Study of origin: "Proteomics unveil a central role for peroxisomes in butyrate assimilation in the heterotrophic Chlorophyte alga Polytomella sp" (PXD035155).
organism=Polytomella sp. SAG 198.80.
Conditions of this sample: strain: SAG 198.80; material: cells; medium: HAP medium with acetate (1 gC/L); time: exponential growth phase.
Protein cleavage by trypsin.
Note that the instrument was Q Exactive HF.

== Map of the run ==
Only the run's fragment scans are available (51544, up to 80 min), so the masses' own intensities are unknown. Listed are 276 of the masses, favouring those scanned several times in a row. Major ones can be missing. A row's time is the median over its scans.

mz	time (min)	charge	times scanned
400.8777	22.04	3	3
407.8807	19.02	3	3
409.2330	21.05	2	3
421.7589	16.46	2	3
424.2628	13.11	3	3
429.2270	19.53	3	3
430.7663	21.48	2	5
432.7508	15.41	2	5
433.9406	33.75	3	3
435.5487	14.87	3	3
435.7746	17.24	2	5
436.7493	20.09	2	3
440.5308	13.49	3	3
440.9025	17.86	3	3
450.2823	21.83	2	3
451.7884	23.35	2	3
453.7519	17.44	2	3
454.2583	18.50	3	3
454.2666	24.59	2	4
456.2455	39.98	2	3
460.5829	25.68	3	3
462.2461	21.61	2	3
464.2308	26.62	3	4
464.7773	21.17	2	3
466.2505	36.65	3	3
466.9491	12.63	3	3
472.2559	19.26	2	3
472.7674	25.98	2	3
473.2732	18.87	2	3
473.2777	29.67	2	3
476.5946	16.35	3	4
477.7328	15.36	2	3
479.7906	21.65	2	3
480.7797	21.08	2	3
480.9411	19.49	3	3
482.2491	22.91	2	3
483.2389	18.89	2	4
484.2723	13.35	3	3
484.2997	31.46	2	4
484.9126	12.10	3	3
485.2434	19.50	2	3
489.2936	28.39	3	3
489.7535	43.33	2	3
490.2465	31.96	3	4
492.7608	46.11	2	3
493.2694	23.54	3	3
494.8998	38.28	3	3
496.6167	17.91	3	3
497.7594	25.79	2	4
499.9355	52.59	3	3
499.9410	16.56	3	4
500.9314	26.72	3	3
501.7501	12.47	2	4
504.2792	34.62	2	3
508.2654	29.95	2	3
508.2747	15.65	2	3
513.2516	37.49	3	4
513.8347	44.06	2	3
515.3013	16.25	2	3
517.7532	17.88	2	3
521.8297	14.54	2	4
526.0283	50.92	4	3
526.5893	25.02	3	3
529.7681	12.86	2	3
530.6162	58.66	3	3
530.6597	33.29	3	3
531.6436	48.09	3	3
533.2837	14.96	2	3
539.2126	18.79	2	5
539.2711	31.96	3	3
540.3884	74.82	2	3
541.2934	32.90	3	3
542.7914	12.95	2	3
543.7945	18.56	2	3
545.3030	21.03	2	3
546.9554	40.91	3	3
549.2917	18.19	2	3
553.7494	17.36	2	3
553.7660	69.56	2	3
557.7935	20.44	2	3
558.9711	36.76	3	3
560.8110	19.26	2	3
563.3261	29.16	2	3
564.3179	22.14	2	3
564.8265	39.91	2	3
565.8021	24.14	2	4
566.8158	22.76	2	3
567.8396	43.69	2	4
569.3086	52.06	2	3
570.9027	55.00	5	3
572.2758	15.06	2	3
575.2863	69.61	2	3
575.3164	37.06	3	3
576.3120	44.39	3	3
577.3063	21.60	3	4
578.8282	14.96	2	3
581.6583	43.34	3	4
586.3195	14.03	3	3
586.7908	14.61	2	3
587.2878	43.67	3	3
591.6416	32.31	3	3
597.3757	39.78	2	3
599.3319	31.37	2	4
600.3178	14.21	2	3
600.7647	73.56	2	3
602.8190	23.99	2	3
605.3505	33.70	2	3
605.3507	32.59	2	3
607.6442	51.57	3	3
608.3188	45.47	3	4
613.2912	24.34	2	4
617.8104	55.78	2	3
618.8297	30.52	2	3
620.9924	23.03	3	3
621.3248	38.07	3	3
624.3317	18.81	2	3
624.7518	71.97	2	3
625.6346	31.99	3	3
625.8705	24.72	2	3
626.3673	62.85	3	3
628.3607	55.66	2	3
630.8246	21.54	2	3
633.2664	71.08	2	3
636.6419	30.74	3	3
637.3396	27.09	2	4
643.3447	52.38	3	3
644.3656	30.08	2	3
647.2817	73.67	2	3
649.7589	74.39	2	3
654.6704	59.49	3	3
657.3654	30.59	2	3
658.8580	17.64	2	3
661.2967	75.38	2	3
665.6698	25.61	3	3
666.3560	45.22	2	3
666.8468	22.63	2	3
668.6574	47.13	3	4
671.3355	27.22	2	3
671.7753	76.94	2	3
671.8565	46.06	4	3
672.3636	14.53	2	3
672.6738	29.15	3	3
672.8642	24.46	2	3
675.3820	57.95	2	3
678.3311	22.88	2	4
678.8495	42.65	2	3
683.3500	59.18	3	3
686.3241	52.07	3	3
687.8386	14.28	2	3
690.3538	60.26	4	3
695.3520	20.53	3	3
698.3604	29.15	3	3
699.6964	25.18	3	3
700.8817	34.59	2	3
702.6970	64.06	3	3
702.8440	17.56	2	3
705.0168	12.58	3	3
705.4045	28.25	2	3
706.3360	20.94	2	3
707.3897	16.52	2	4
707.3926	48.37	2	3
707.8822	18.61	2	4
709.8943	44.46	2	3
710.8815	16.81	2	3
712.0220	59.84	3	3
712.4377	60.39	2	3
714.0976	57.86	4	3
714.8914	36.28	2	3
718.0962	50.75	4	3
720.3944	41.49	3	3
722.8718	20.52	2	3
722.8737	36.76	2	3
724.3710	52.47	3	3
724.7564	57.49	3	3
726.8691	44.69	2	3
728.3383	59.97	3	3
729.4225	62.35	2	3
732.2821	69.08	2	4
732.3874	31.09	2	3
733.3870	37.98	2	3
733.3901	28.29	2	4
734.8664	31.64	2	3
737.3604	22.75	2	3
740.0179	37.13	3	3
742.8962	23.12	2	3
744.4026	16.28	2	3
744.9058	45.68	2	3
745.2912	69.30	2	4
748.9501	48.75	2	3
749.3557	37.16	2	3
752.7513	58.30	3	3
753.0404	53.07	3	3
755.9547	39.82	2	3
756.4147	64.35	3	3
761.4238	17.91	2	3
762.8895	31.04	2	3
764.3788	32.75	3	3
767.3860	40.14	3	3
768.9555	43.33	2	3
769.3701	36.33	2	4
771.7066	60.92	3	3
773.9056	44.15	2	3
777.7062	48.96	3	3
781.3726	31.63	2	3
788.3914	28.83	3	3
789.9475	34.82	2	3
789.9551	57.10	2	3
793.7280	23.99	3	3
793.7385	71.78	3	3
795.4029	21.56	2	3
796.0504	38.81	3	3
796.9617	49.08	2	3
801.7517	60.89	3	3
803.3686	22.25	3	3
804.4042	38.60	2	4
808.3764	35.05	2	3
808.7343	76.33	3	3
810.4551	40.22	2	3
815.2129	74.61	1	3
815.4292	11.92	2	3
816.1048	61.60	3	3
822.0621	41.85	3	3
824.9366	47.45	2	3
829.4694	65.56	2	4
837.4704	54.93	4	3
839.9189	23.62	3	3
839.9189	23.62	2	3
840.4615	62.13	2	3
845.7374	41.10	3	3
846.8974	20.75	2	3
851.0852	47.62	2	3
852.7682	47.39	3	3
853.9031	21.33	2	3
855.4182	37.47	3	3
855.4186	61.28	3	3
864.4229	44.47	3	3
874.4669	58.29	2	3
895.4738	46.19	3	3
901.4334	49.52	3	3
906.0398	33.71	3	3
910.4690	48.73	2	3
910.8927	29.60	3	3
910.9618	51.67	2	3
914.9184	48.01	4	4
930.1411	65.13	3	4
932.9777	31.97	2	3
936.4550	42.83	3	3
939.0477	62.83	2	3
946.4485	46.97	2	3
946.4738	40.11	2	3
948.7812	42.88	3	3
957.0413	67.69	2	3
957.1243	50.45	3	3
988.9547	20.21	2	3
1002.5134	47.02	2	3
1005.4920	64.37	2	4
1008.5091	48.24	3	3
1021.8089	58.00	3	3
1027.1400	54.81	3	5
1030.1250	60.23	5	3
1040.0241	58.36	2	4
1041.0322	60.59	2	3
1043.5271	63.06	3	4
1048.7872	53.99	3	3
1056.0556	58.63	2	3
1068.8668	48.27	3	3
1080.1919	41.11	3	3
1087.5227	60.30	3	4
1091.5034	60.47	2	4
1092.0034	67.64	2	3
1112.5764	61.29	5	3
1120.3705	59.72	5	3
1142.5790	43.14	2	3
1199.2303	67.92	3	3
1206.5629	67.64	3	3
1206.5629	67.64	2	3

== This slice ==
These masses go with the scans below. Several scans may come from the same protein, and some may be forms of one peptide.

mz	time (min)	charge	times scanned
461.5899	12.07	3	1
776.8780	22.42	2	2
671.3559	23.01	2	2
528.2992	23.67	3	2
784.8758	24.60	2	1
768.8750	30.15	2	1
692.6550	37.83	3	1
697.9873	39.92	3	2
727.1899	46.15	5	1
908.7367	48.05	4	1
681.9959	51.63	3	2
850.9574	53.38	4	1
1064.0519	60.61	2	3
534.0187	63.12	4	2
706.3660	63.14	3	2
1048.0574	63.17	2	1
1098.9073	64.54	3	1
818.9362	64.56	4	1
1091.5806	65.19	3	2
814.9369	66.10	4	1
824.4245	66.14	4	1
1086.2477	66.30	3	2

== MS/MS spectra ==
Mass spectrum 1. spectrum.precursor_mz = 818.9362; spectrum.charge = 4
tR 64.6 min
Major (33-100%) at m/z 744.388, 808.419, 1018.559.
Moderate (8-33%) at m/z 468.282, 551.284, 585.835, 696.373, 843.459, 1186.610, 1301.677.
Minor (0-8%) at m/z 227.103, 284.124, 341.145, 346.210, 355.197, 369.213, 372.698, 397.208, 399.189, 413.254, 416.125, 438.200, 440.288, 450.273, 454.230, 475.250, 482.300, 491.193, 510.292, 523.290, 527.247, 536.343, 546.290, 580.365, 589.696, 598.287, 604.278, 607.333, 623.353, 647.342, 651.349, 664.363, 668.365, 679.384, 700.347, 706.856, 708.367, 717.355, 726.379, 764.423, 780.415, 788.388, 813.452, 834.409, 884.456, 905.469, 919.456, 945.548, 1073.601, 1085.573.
Potential peptides:
1) LPSAVPGGEPIPEGLLWLLM[+15.9949]TNQVPTAEQAK, probability 99%
From: Citrate synthase (PPAR00522_LOCUS15355, A0A6U0X887, Polytomella parva)
Marked peaks:
346.210,y3
475.250,y4
546.290,y5
647.342,y6
744.388,y7
372.698,y7++
843.459,y8
1085.573,y10
1186.610,y11
780.415,y14++
369.213,b4
468.282,b5
679.384,b8
808.419,b9
905.469,b10
1018.559,b11
1301.677,b14
726.379,y7-H2O
450.273,b5-H2O
440.288,a5
227.103,EP internal
284.124,GEP internal
341.145,PGGE internal
355.197,PSAV internal
397.208,GEPI internal
399.189,PTAE internal
413.254,LLW internal
438.200,PGGEP internal
491.193,M[+15.9949]TNQ internal
510.292,PEGLL internal
527.247,PTAEQ internal
551.284,PGGEPI internal
598.287,PTAEQA internal
696.373,PEGLLW internal

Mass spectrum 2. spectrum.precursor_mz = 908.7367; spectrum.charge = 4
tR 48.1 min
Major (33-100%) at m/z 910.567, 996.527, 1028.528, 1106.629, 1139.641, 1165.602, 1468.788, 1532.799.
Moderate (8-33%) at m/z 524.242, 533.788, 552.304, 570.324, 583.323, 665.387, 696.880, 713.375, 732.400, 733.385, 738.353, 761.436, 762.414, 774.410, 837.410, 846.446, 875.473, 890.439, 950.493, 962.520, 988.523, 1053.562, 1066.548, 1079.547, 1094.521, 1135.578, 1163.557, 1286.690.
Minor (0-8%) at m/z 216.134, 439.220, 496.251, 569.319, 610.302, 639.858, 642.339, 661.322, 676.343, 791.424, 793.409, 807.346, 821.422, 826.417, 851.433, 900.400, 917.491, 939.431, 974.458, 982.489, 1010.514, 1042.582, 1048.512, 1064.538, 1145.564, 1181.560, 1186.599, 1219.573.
Potential peptides:
1) SKIPEHVFQVINALPTSTHPMTQLSIGVM[+15.9949]ALQK, probability 90%
From: Citrate synthase (PPAR00522_LOCUS15355, A0A6U0X887, Polytomella parva)
Marked peaks:
762.414,y7
962.520,y9
1532.799,y14
1028.528,y19++
216.134,b2
791.424,b7
1066.548,b9
533.788,b9++
583.323,b10++
639.858,b11++
696.880,b12++
732.400,b13++
1286.690,y12-H2O
826.417,y15-H2O++
996.527,y19-CH4SO++
774.410,b7-NH3
524.242,PTSTH internal
738.353,PEHVFQ internal

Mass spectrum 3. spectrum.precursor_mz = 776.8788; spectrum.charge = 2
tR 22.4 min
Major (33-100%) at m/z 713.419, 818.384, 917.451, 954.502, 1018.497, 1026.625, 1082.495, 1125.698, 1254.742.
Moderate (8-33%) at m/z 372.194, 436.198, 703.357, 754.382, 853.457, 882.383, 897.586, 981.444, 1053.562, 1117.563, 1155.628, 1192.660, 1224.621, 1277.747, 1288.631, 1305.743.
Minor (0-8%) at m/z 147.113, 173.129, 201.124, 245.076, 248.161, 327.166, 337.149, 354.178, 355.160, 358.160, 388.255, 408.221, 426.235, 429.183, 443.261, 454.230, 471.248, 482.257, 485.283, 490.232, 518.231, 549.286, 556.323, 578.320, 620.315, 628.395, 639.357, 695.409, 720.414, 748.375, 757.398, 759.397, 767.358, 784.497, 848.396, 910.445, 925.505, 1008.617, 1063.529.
Potential peptides:
1) SLGNVTVDM[+15.9949]AIGGM[+15.9949]R, probability 99%
From: Citrate synthase (PPAR00522_LOCUS15355, A0A6U0X887, Polytomella parva)
Marked peaks:
436.198,y4
549.286,y5
620.315,y6
767.358,y7
882.383,y8
981.444,y9
1082.495,y10
201.124,b2
372.194,b4
471.248,b5
1117.563,b11
485.283,y5-CH4SO
556.323,y6-CH4SO
703.357,y7-CH4SO
818.384,y8-CH4SO
917.451,y9-CH4SO
1018.497,y10-CH4SO
1288.631,y13-CH4SO
354.178,b4-H2O
355.160,b4-NH3
454.230,b5-NH3
1053.562,b11-CH4SO
173.129,a2
443.261,a5

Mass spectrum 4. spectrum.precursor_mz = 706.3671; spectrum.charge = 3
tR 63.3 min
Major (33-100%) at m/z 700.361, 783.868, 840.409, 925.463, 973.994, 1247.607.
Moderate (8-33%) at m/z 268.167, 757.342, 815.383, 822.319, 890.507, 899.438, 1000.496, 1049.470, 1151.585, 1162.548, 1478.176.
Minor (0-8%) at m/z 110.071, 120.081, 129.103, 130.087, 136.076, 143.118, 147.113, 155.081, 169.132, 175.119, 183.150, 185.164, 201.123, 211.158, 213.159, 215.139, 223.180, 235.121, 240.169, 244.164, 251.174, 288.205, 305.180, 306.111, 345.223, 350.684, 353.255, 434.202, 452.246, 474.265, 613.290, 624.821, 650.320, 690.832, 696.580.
Potential peptides:
1) GIPGLLWETSLLDPEEGIR with a sodium ion in place of a proton (+21.982 Da); the site is not settled, probability 90%
From: Citrate synthase (PPAR00522_LOCUS15355, A0A6U0X887, Polytomella parva)
Marked peaks:
175.119,y1
288.205,y2
345.223,y3
474.265,y4
700.361,y6
350.684,y6++
815.383,y7
690.832,y12++
783.868,y13++
840.409,y14++
925.463,y16++
973.994,y17++
268.167,b3
143.118,a2
240.169,a3
155.081,PG internal
201.123,SL internal

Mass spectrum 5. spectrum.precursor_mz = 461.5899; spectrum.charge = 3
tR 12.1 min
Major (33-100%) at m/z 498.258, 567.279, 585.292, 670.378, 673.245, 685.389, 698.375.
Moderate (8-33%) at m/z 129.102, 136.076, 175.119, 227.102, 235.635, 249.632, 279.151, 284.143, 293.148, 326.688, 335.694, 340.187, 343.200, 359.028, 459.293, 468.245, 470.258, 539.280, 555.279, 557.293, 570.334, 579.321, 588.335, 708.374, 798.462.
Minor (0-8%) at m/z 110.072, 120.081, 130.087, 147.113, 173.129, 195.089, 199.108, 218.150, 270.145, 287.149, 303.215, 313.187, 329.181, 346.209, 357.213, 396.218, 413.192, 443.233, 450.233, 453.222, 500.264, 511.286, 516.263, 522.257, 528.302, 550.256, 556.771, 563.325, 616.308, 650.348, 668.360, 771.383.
Potential peptides:
1) FRGHSIPELQAK, probability 99%
From: Citrate synthase (PPAR00522_LOCUS15355, A0A6U0X887, Polytomella parva)
Marked peaks:
147.113,y1
218.150,y2
346.209,y3
459.293,y4
588.335,y5
685.389,y6
343.200,y6++
498.258,b4
249.632,b4++
585.292,b5
293.148,b5++
698.375,b6
129.102,y1-H2O
130.087,y1-NH3
329.181,y3-NH3
668.360,y6-NH3
287.149,b2-NH3
567.279,b5-H2O
284.143,b5-H2O++
557.293,a5
670.378,a6
195.089,GH internal
199.108,PE-CO internal
227.102,PE internal
313.187,LQA internal
340.187,IPE internal
468.245,PELQ internal
539.280,PELQA internal
110.072,immonium H
120.081,immonium F

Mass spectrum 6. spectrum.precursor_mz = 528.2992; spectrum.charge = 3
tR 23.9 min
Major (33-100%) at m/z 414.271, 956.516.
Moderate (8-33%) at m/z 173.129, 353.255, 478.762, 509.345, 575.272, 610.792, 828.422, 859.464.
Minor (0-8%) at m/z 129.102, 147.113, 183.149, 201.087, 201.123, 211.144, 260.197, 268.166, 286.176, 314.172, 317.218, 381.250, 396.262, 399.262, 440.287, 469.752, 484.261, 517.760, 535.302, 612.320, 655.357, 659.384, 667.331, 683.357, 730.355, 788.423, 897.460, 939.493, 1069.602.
Potential peptides:
1) TVAELIPAEQDRLK, probability 99%
From: Citrate synthase (PPAR00522_LOCUS15355, A0A6U0X887, Polytomella parva)
Marked peaks:
147.113,y1
260.197,y2
659.384,y5
788.423,y6
859.464,y7
956.516,y8
478.762,y8++
1069.602,y9
535.302,y9++
201.123,b2
129.102,y1-H2O
939.493,y8-NH3
469.752,y8-H2O++
173.129,a2
183.149,IP-CO internal
201.087,AE internal
211.144,IP internal
314.172,AEL internal

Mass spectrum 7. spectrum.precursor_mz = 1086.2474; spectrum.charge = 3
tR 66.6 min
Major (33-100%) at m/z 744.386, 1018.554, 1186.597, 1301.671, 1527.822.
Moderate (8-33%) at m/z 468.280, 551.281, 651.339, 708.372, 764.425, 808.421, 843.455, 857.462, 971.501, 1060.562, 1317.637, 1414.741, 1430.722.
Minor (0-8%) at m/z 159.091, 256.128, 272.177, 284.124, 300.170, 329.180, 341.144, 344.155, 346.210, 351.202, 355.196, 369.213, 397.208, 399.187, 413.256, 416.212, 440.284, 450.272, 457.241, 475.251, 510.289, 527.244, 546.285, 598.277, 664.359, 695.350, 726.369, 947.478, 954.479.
Against scan 1, the neutral mass is about 16.00 Da lighter. Shared peaks include that scan's b11, b14, y3, y4, y5, y7, y8 and y11.
Potential peptides:
1) LPSAVPGGEPIPEGLLWLLMTNQVPTAEQAK, probability 98%
From: Citrate synthase (PPAR00522_LOCUS15355, A0A6U0X887, Polytomella parva)
Marked peaks:
346.210,y3
475.251,y4
546.285,y5
744.386,y7
843.455,y8
971.501,y9
1186.597,y11
1317.637,y12
1430.722,y13
369.213,b4
468.280,b5
808.421,b9
1018.554,b11
1301.671,b14
1414.741,b15
1527.822,b16
329.180,y3-NH3
457.241,y4-H2O
726.369,y7-H2O
954.479,y9-NH3
351.202,b4-H2O
450.272,b5-H2O
440.284,a5
256.128,PSA internal
272.177,LW-CO internal
284.124,GEP internal
300.170,LW internal
341.144,PGGE internal
344.155,TNQ internal
355.196,PSAV internal
397.208,GEPI internal
399.187,PTAE internal
413.256,LLW internal
510.289,PEGLL internal
527.244,PTAEQ internal
551.281,PGGEPI internal
598.277,PTAEQA internal
159.091,immonium W

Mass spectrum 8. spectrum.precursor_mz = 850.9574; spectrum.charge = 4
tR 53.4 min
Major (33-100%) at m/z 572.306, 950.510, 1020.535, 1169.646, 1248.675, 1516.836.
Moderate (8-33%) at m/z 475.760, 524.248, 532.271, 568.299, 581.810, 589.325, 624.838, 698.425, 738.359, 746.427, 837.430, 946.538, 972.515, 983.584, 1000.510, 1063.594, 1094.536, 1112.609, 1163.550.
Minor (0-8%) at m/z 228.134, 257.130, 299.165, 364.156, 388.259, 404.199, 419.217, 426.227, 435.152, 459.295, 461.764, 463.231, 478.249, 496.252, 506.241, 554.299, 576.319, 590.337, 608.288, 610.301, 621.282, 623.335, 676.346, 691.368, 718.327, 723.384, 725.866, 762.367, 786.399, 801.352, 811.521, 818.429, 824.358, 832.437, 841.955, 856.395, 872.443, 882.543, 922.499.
Potential peptides:
1) IPEHVFQVINALPTSTHPMTQLSIGVMALQK, probability 90%
From: Citrate synthase (PPAR00522_LOCUS15355, A0A6U0X887, Polytomella parva)
Marked peaks:
388.259,y3
459.295,y4
590.337,y5
746.427,y7
946.538,y9
1516.836,y14
1020.535,y19++
1112.609,y21++
576.319,b5
723.384,b6
426.227,b7++
950.510,b8
475.760,b8++
1063.594,b9
589.325,b10++
1248.675,b11
624.838,b11++
818.429,y15-H2O++
228.134,QV internal
463.231,PEHV internal
524.248,PTSTH internal
610.301,PEHVF internal
738.359,PEHVFQ internal

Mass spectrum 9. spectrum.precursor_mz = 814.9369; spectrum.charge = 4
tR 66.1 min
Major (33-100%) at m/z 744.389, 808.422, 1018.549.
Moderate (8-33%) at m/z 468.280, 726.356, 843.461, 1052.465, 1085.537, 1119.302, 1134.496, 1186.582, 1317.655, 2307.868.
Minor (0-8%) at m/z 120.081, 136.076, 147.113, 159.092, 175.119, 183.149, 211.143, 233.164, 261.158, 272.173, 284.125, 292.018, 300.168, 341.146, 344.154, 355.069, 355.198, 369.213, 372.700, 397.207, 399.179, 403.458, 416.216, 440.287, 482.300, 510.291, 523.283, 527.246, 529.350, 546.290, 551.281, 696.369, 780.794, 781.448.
Same neutral mass as scan 7, in a different charge state and at about the same time. Shared peaks include scan 7's b4, b5, b9, b11, y5, y7, y8 and y12.
Potential peptides:
1) LPSAVPGGEPIPEGLLWLLMTNQVPTAEQAK, probability 90%
From: Citrate synthase (PPAR00522_LOCUS15355, A0A6U0X887, Polytomella parva)
Marked peaks:
147.113,y1
546.290,y5
744.389,y7
372.700,y7++
843.461,y8
1085.537,y10
1317.655,y12
211.143,b2
369.213,b4
468.280,b5
808.422,b9
1018.549,b11
183.149,a2
440.287,a5
284.125,GEP internal
300.168,LW internal
341.146,PGGE internal
344.154,TNQ internal
355.198,PSAV internal
397.207,GEPI internal
510.291,PEGLL internal
527.246,PTAEQ internal
551.281,PGGEPI internal
696.369,PEGLLW internal
159.092,immonium W

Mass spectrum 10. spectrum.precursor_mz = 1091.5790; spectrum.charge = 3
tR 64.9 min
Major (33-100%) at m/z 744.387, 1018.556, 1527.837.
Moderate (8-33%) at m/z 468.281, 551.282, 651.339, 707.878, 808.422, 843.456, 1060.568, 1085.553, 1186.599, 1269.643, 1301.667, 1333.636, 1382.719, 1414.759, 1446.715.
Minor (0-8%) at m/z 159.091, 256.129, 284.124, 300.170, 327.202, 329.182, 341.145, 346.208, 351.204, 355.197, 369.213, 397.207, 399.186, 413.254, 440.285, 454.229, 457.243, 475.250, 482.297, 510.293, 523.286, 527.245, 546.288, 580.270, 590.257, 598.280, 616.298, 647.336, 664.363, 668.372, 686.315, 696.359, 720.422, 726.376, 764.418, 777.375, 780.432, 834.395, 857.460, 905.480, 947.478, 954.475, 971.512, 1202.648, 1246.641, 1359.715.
The same neutral mass as scan 1, in a different charge state and at about the same time. Shared peaks include scan 1's y3, y4, y5, y6, y7, y8, y10 and y11.
Potential peptides:
1) LPSAVPGGEPIPEGLLWLLM[+15.9949]TNQVPTAEQAK, probability 98%
From: Citrate synthase (PPAR00522_LOCUS15355, A0A6U0X887, Polytomella parva)
Marked peaks:
346.208,y3
475.250,y4
546.288,y5
647.336,y6
744.387,y7
843.456,y8
971.512,y9
1085.553,y10
1186.599,y11
1333.636,y12
1446.715,y13
369.213,b4
468.281,b5
808.422,b9
905.480,b10
1018.556,b11
1301.667,b14
1414.759,b15
1527.837,b16
329.182,y3-NH3
457.243,y4-H2O
726.376,y7-H2O
1269.643,y12-CH4SO
1382.719,y13-CH4SO
351.204,b4-H2O
440.285,a5
256.129,PSA internal
284.124,GEP internal
300.170,LW internal
341.145,PGGE internal
355.197,PSAV internal
397.207,GEPI internal
399.186,PTAE internal
413.254,LLW internal
510.293,PEGLL internal
527.245,PTAEQ internal
551.282,PGGEPI internal
598.280,PTAEQA internal
159.091,immonium W

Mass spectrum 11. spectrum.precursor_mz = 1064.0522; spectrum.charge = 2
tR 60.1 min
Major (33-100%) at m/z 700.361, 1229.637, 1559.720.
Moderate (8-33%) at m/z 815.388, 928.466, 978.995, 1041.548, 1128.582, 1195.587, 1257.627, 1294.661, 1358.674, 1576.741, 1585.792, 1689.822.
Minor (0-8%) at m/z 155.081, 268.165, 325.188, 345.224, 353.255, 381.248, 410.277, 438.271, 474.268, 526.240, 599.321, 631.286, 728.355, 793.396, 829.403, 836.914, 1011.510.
Against scan 4, the neutral mass is about 10.01 Da heavier. Shared peaks include that scan's b3, y3, y4, y6 and y7. Moved by the same mass, divided by the ion's charge: that scan's y17++ to 978.995.
Potential peptides:
1) GIPGLLW[+31.9898]ETSLLDPEEGIR, probability 90%
From: Citrate synthase (PPAR00522_LOCUS15355, A0A6U0X887, Polytomella parva)
Marked peaks:
345.224,y3
474.268,y4
700.361,y6
815.388,y7
928.466,y8
1041.548,y9
1128.582,y10
1229.637,y11
1358.674,y12
1576.741,y13
1689.822,y14
978.995,y17++
268.165,b3
325.188,b4
438.271,b5
1559.720,y13-NH3
836.914,y14-NH3++
410.277,a5
155.081,PG internal
381.248,IPGL internal
599.321,PGLLW[+31.9898] internal
728.355,PGLLW[+31.9898]E internal

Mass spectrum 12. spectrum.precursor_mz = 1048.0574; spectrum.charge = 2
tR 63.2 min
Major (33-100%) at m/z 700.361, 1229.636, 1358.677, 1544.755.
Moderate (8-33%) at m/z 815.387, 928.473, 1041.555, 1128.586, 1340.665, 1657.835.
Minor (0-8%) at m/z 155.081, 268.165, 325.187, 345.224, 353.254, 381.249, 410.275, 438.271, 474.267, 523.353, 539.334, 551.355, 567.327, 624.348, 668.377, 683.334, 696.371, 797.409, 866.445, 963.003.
Relative to scan 4, the neutral mass is about 21.98 Da lighter. The peaks in common include that scan's b3, y3, y4, y6 and y7. Moved by the same mass, divided by the ion's charge: that scan's y17++ to 963.003.
Potential peptides:
1) GIPGLLWETSLLDPEEGIR, probability 99%
From: Citrate synthase (PPAR00522_LOCUS15355, A0A6U0X887, Polytomella parva)
Marked peaks:
345.224,y3
474.267,y4
700.361,y6
815.387,y7
928.473,y8
1041.555,y9
1128.586,y10
1229.636,y11
1358.677,y12
1544.755,y13
1657.835,y14
963.003,y17++
268.165,b3
325.187,b4
438.271,b5
551.355,b6
683.334,y6-NH3
1340.665,y12-H2O
410.275,a5
155.081,PG internal
381.249,IPGL internal
567.327,PGLLW internal
696.371,PGLLWE internal

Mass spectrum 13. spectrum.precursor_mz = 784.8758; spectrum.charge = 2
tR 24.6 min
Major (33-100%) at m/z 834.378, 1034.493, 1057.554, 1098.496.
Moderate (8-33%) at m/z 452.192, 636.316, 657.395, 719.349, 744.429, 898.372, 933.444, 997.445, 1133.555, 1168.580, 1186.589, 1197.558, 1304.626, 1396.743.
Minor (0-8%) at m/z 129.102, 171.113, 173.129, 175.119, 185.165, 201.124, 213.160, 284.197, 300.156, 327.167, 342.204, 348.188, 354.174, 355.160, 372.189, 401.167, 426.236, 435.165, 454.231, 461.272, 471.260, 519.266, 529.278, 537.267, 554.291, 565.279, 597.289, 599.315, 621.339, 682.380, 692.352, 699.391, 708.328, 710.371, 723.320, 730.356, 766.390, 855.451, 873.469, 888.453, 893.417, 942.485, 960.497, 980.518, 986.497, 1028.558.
Compared with scan 3, the neutral mass is about 15.99 Da heavier. Shared peaks include that scan's b2, b4 and b5. Shifted by that mass: that scan's y4 to 452.192, y5 to 565.279, y6 to 636.316, y8 to 898.372, y9 to 997.445.
Potential peptides:
1) SLGNVTVDM[+15.9949]AIGGM[+31.9898]R, probability 85%
2) something else, probability 15%
From: Citrate synthase (PPAR00522_LOCUS15355, A0A6U0X887, Polytomella parva)
Marked peaks:
175.119,y1
452.192,y4
565.279,y5
636.316,y6
898.372,y8
997.445,y9
1098.496,y10
1197.558,y11
201.124,b2
372.189,b4
471.260,b5
933.444,b9
435.165,y4-NH3
719.349,y7-CH4SO
834.378,y8-CH4SO
1034.493,y10-CH4SO
1304.626,y13-CH4SO
354.174,b4-H2O
355.160,b4-NH3
454.231,b5-NH3
554.291,b6-H2O
173.129,a2

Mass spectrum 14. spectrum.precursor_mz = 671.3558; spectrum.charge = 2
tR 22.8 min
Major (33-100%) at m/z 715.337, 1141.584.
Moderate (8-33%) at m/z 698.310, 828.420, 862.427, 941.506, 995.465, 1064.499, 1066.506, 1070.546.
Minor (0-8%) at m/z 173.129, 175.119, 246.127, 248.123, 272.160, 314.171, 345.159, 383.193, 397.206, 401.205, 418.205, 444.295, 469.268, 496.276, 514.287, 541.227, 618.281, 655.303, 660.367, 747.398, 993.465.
Relative to scan 6, the neutral mass is about 241.18 Da lighter. Shifted by that mass: scan 6's y5 to 418.205 (y3 here), y7 to 618.281 (y5 here), y8 to 715.337 (y6 here), y9 to 828.420 (y7 here).
Potential peptides:
1) TVAELIPAEQDR, probability 99%
From: Citrate synthase (PPAR00522_LOCUS15355, A0A6U0X887, Polytomella parva)
Marked peaks:
175.119,y1
418.205,y3
618.281,y5
715.337,y6
828.420,y7
941.506,y8
1070.546,y9
1141.584,y10
272.160,b3
401.205,b4
514.287,b5
698.310,y6-NH3
383.193,b4-H2O
496.276,b5-H2O
173.129,a2
314.171,AEL internal
541.227,PAEQD internal

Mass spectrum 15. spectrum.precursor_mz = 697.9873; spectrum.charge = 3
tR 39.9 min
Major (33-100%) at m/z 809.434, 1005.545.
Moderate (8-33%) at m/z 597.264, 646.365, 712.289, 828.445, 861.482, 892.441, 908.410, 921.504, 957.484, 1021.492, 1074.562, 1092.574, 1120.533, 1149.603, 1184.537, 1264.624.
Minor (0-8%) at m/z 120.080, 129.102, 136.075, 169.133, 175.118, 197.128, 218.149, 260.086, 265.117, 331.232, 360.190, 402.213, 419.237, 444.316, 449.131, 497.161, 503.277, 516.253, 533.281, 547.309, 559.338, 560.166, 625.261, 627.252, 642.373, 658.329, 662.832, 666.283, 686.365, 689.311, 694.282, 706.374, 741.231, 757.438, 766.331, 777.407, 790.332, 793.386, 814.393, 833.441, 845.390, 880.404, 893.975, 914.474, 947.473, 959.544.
Potential peptides:
1) SKYW[+31.9898]DPVYEDAM[+15.9949]DLIAK, probability 85%
2) something else, probability 15%
From: Citrate synthase (PPAR00522_LOCUS15355, A0A6U0X887, Polytomella parva)
Marked peaks:
218.149,y2
331.232,y3
444.316,y4
559.338,y5
706.374,y6
777.407,y7
892.441,y8
1021.492,y9
1184.537,y10
597.264,b4
712.289,b5
908.410,b7
129.102,y1-H2O
828.445,y8-CH4SO
957.484,y9-CH4SO
694.282,b5-H2O
360.190,PVY internal
449.131,DAM[+15.9949]D internal
497.161,YW[+31.9898]D internal
625.261,KYW[+31.9898]D internal
136.075,immonium Y

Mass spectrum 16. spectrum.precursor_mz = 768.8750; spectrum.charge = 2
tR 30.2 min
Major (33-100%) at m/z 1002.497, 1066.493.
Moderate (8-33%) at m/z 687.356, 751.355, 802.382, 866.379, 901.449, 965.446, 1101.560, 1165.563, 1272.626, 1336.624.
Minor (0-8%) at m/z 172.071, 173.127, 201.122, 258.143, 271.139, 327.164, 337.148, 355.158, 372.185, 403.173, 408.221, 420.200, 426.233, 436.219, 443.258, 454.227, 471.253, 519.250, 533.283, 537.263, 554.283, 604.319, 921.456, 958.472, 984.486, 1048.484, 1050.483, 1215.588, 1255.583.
Compared with scan 3, the neutral mass is about 16.01 Da lighter. Shared peaks include that scan's b2, b4 and b5. Shifted by that mass: scan 3's y4 to 420.200, y5 to 533.283, y6 to 604.319, y7 to 751.355, y8 to 866.379.
Potential peptides:
1) SLGNVTVDM[+15.9949]AIGGMR, probability 99%
From: Citrate synthase (PPAR00522_LOCUS15355, A0A6U0X887, Polytomella parva)
Marked peaks:
420.200,y4
533.283,y5
604.319,y6
751.355,y7
866.379,y8
965.446,y9
1066.493,y10
1165.563,y11
1336.624,y13
201.122,b2
258.143,b3
372.185,b4
471.253,b5
403.173,y4-NH3
687.356,y7-CH4SO
802.382,y8-CH4SO
901.449,y9-CH4SO
1002.497,y10-CH4SO
1048.484,y10-H2O
1101.560,y11-CH4SO
1272.626,y13-CH4SO
355.158,b4-NH3
454.227,b5-NH3
173.127,a2
443.258,a5
271.139,GNV internal

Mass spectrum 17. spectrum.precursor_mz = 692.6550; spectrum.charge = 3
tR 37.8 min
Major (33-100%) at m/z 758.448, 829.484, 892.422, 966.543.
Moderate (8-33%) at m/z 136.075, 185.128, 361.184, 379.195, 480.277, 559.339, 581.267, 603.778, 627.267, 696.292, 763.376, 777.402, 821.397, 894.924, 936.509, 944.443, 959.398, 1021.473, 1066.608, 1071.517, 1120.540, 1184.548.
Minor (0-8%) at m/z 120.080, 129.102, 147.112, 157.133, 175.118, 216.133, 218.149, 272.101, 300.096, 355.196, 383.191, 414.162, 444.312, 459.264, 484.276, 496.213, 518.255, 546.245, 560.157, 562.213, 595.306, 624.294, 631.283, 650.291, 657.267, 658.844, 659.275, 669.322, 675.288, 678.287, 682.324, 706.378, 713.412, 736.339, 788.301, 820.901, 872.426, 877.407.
Relative to scan 15, this peptide measures about 16.00 Da lighter. The peaks in common include that scan's y2, y4, y5, y6, y7 and y9. Moved by the same mass: that scan's b4 to 581.267, b5 to 696.292, b7 to 892.422.
Potential peptides:
1) SKYW[+15.9949]DPVYEDAM[+15.9949]DLIAK, probability 90%
From: Citrate synthase (PPAR00522_LOCUS15355, A0A6U0X887, Polytomella parva)
Marked peaks:
147.112,y1
218.149,y2
444.312,y4
559.339,y5
706.378,y6
777.402,y7
1021.473,y9
216.133,b2
379.195,b3
581.267,b4
696.292,b5
892.422,b7
1184.548,b9
650.291,b10++
129.102,y1-H2O
713.412,y7-CH4SO
1120.540,y10-CH4SO
682.324,y12-NH3++
361.184,b3-H2O
678.287,b5-H2O
136.075,immonium Y

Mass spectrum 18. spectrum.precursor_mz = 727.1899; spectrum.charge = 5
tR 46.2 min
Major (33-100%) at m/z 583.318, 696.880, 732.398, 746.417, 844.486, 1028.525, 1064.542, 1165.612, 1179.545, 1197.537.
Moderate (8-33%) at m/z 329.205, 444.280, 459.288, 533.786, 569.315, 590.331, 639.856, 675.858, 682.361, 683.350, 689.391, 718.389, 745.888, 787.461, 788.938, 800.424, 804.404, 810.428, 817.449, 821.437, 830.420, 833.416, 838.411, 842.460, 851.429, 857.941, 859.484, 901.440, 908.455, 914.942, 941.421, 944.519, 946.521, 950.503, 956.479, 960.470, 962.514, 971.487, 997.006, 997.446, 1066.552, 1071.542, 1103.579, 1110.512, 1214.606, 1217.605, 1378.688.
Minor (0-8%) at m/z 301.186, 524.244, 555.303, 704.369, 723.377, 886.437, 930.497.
Same neutral mass as scan 2, in a different charge state, but 2 min earlier. A modification may sit on another residue here, which would move the fragments between the two sites. Recurring here: scan 2's b9, b9++, b10++, b11++, b12++, b13++ and y19++.
Potential peptides:
1) SKIPEHVFQVINALPTSTHPM[+15.9949]TQLSIGVMALQK, probability 90%
From: Citrate synthase (PPAR00522_LOCUS15355, A0A6U0X887, Polytomella parva)
Marked peaks:
459.288,y4
590.331,y5
689.391,y6
746.417,y7
859.484,y8
946.521,y9
718.389,y13++
1028.525,y19++
555.303,b5
1066.552,b9
533.786,b9++
1165.612,b10
583.318,b10++
639.856,b11++
696.880,b12++
732.398,b13++
788.938,b14++
842.460,y8-NH3
971.487,y18-NH3++
1214.606,b22-NH3++
1378.688,b25-NH3++
524.244,PTSTH internal

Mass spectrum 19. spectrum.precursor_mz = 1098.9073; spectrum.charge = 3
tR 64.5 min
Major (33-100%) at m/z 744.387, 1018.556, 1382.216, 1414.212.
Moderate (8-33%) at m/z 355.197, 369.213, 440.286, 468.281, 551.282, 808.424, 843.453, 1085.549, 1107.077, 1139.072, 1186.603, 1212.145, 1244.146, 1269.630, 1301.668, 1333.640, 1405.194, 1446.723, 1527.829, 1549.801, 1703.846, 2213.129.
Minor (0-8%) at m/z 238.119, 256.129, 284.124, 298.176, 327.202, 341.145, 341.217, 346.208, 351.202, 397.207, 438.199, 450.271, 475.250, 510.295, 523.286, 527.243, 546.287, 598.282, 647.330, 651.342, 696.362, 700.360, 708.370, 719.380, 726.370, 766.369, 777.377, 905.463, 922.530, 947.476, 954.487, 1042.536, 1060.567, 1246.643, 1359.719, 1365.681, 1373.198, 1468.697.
Potential peptides: unidentified

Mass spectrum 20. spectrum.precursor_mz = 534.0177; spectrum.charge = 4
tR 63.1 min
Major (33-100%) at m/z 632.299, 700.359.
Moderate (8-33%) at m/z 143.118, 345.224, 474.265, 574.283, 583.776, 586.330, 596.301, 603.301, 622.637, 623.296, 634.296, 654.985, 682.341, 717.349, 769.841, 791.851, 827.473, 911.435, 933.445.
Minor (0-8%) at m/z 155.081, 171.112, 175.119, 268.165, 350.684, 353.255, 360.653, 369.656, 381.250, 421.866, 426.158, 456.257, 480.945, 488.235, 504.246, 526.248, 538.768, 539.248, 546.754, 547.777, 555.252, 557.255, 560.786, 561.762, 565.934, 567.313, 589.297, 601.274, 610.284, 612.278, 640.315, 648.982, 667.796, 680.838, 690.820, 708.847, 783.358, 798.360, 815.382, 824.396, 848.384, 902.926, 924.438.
Potential peptides: not identified

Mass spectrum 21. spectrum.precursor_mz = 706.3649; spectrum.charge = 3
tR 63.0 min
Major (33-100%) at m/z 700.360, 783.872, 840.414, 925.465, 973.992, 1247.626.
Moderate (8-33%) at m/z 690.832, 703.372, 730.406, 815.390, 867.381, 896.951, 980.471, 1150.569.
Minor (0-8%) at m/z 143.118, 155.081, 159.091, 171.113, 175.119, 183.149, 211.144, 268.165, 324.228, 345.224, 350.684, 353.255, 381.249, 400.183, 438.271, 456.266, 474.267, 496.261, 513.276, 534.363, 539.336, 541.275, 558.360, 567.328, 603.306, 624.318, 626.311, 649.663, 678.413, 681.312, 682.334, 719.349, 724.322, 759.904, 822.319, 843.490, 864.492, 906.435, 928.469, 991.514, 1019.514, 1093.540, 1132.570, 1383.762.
Potential peptides: none found

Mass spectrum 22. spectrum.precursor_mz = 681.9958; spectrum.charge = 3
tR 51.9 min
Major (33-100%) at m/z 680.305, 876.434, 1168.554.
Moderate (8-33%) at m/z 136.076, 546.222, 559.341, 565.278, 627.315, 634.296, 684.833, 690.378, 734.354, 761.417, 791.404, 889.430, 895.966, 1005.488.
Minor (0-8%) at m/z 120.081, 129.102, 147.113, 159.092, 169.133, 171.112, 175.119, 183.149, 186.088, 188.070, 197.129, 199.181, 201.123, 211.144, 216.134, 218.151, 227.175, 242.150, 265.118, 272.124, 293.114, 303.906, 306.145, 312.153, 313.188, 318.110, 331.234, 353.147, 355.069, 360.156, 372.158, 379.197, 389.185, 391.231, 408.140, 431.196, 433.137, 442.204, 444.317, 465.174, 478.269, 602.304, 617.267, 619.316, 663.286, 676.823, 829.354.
Compared with scan 17, this peptide measures about 31.98 Da lighter. The peaks in common include that scan's b2, b3, y1, y2, y4 and y5.
Potential peptides:
1) SKYWDPVYEDAMDLIAK, probability 99%
From: Citrate synthase (PPAR00522_LOCUS15355, A0A6U0X887, Polytomella parva)
Marked peaks:
147.113,y1
218.151,y2
331.234,y3
444.317,y4
559.341,y5
690.378,y6
761.417,y7
1005.488,y9
216.134,b2
379.197,b3
565.278,b4
680.305,b5
389.185,b6++
876.434,b7
1168.554,b9
129.102,y1-H2O
201.123,y2-NH3
663.286,b5-NH3
169.133,PV-CO internal
197.129,PV internal
199.181,LI-CO internal
227.175,LI internal
265.118,YE-CO internal
293.114,YE internal
312.153,DPV internal
318.110,DAM internal
360.156,MDL internal
408.140,YED internal
431.196,AMDL internal
433.137,DAMD internal
465.174,YWD internal
136.076,immonium Y
159.092,immonium W

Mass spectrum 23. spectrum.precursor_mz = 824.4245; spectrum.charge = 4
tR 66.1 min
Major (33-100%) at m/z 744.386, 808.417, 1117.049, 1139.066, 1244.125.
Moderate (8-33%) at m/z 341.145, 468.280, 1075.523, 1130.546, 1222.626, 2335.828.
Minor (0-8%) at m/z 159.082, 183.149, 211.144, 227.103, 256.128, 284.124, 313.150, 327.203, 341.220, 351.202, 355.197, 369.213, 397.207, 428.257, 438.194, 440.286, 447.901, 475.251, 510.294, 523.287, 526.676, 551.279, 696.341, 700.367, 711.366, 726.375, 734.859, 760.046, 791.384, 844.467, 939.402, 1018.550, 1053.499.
Potential peptides: none found

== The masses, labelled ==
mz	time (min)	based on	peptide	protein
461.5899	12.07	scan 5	FRGHSIPELQAK	Citrate synthase (A0A6U0X887)
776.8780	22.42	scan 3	SLGNVTVDM[+15.9949]AIGGM[+15.9949]R	Citrate synthase (A0A6U0X887)
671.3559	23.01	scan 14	TVAELIPAEQDR	Citrate synthase (A0A6U0X887)
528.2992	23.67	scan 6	TVAELIPAEQDRLK	Citrate synthase (A0A6U0X887)
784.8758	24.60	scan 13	SLGNVTVDM[+15.9949]AIGGM[+31.9898]R	Citrate synthase (A0A6U0X887)
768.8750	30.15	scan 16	SLGNVTVDM[+15.9949]AIGGMR	Citrate synthase (A0A6U0X887)
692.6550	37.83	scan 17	SKYW[+15.9949]DPVYEDAM[+15.9949]DLIAK	Citrate synthase (A0A6U0X887)
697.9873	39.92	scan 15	SKYW[+31.9898]DPVYEDAM[+15.9949]DLIAK	Citrate synthase (A0A6U0X887)
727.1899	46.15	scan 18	SKIPEHVFQVINALPTSTHPM[+15.9949]TQLSIGVMALQK	Citrate synthase (A0A6U0X887)
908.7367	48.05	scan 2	SKIPEHVFQVINALPTSTHPMTQLSIGVM[+15.9949]ALQK	Citrate synthase (A0A6U0X887)
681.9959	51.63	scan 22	SKYWDPVYEDAMDLIAK	Citrate synthase (A0A6U0X887)
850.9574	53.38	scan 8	IPEHVFQVINALPTSTHPMTQLSIGVMALQK	Citrate synthase (A0A6U0X887)
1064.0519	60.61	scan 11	GIPGLLW[+31.9898]ETSLLDPEEGIR	Citrate synthase (A0A6U0X887)
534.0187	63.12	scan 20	not assigned	-
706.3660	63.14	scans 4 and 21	GIPGLLWETSLLDPEEGIR + a sodium ion in place of a proton (+21.982 Da) (site open)	Citrate synthase (A0A6U0X887)
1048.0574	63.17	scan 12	GIPGLLWETSLLDPEEGIR	Citrate synthase (A0A6U0X887)
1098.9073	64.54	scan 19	not assigned	-
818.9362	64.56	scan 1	LPSAVPGGEPIPEGLLWLLM[+15.9949]TNQVPTAEQAK	Citrate synthase (A0A6U0X887)
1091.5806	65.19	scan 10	LPSAVPGGEPIPEGLLWLLM[+15.9949]TNQVPTAEQAK	Citrate synthase (A0A6U0X887)
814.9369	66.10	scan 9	LPSAVPGGEPIPEGLLWLLMTNQVPTAEQAK	Citrate synthase (A0A6U0X887)
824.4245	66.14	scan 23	not assigned	-
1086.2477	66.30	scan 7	LPSAVPGGEPIPEGLLWLLMTNQVPTAEQAK	Citrate synthase (A0A6U0X887)

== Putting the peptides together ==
- Scans 1, 2, 3, 4, 5, 6, 7, 8, 9, 10, 11, 12, 13, 14, 15, 16, 17, 18 and 22: 9 peptides of Citrate synthase (PPAR00522_LOCUS15355, A0A6U0X887, Polytomella parva). These scans cover residues 38-51, 61-137, 147-179 and 194-210 of its 463 residues.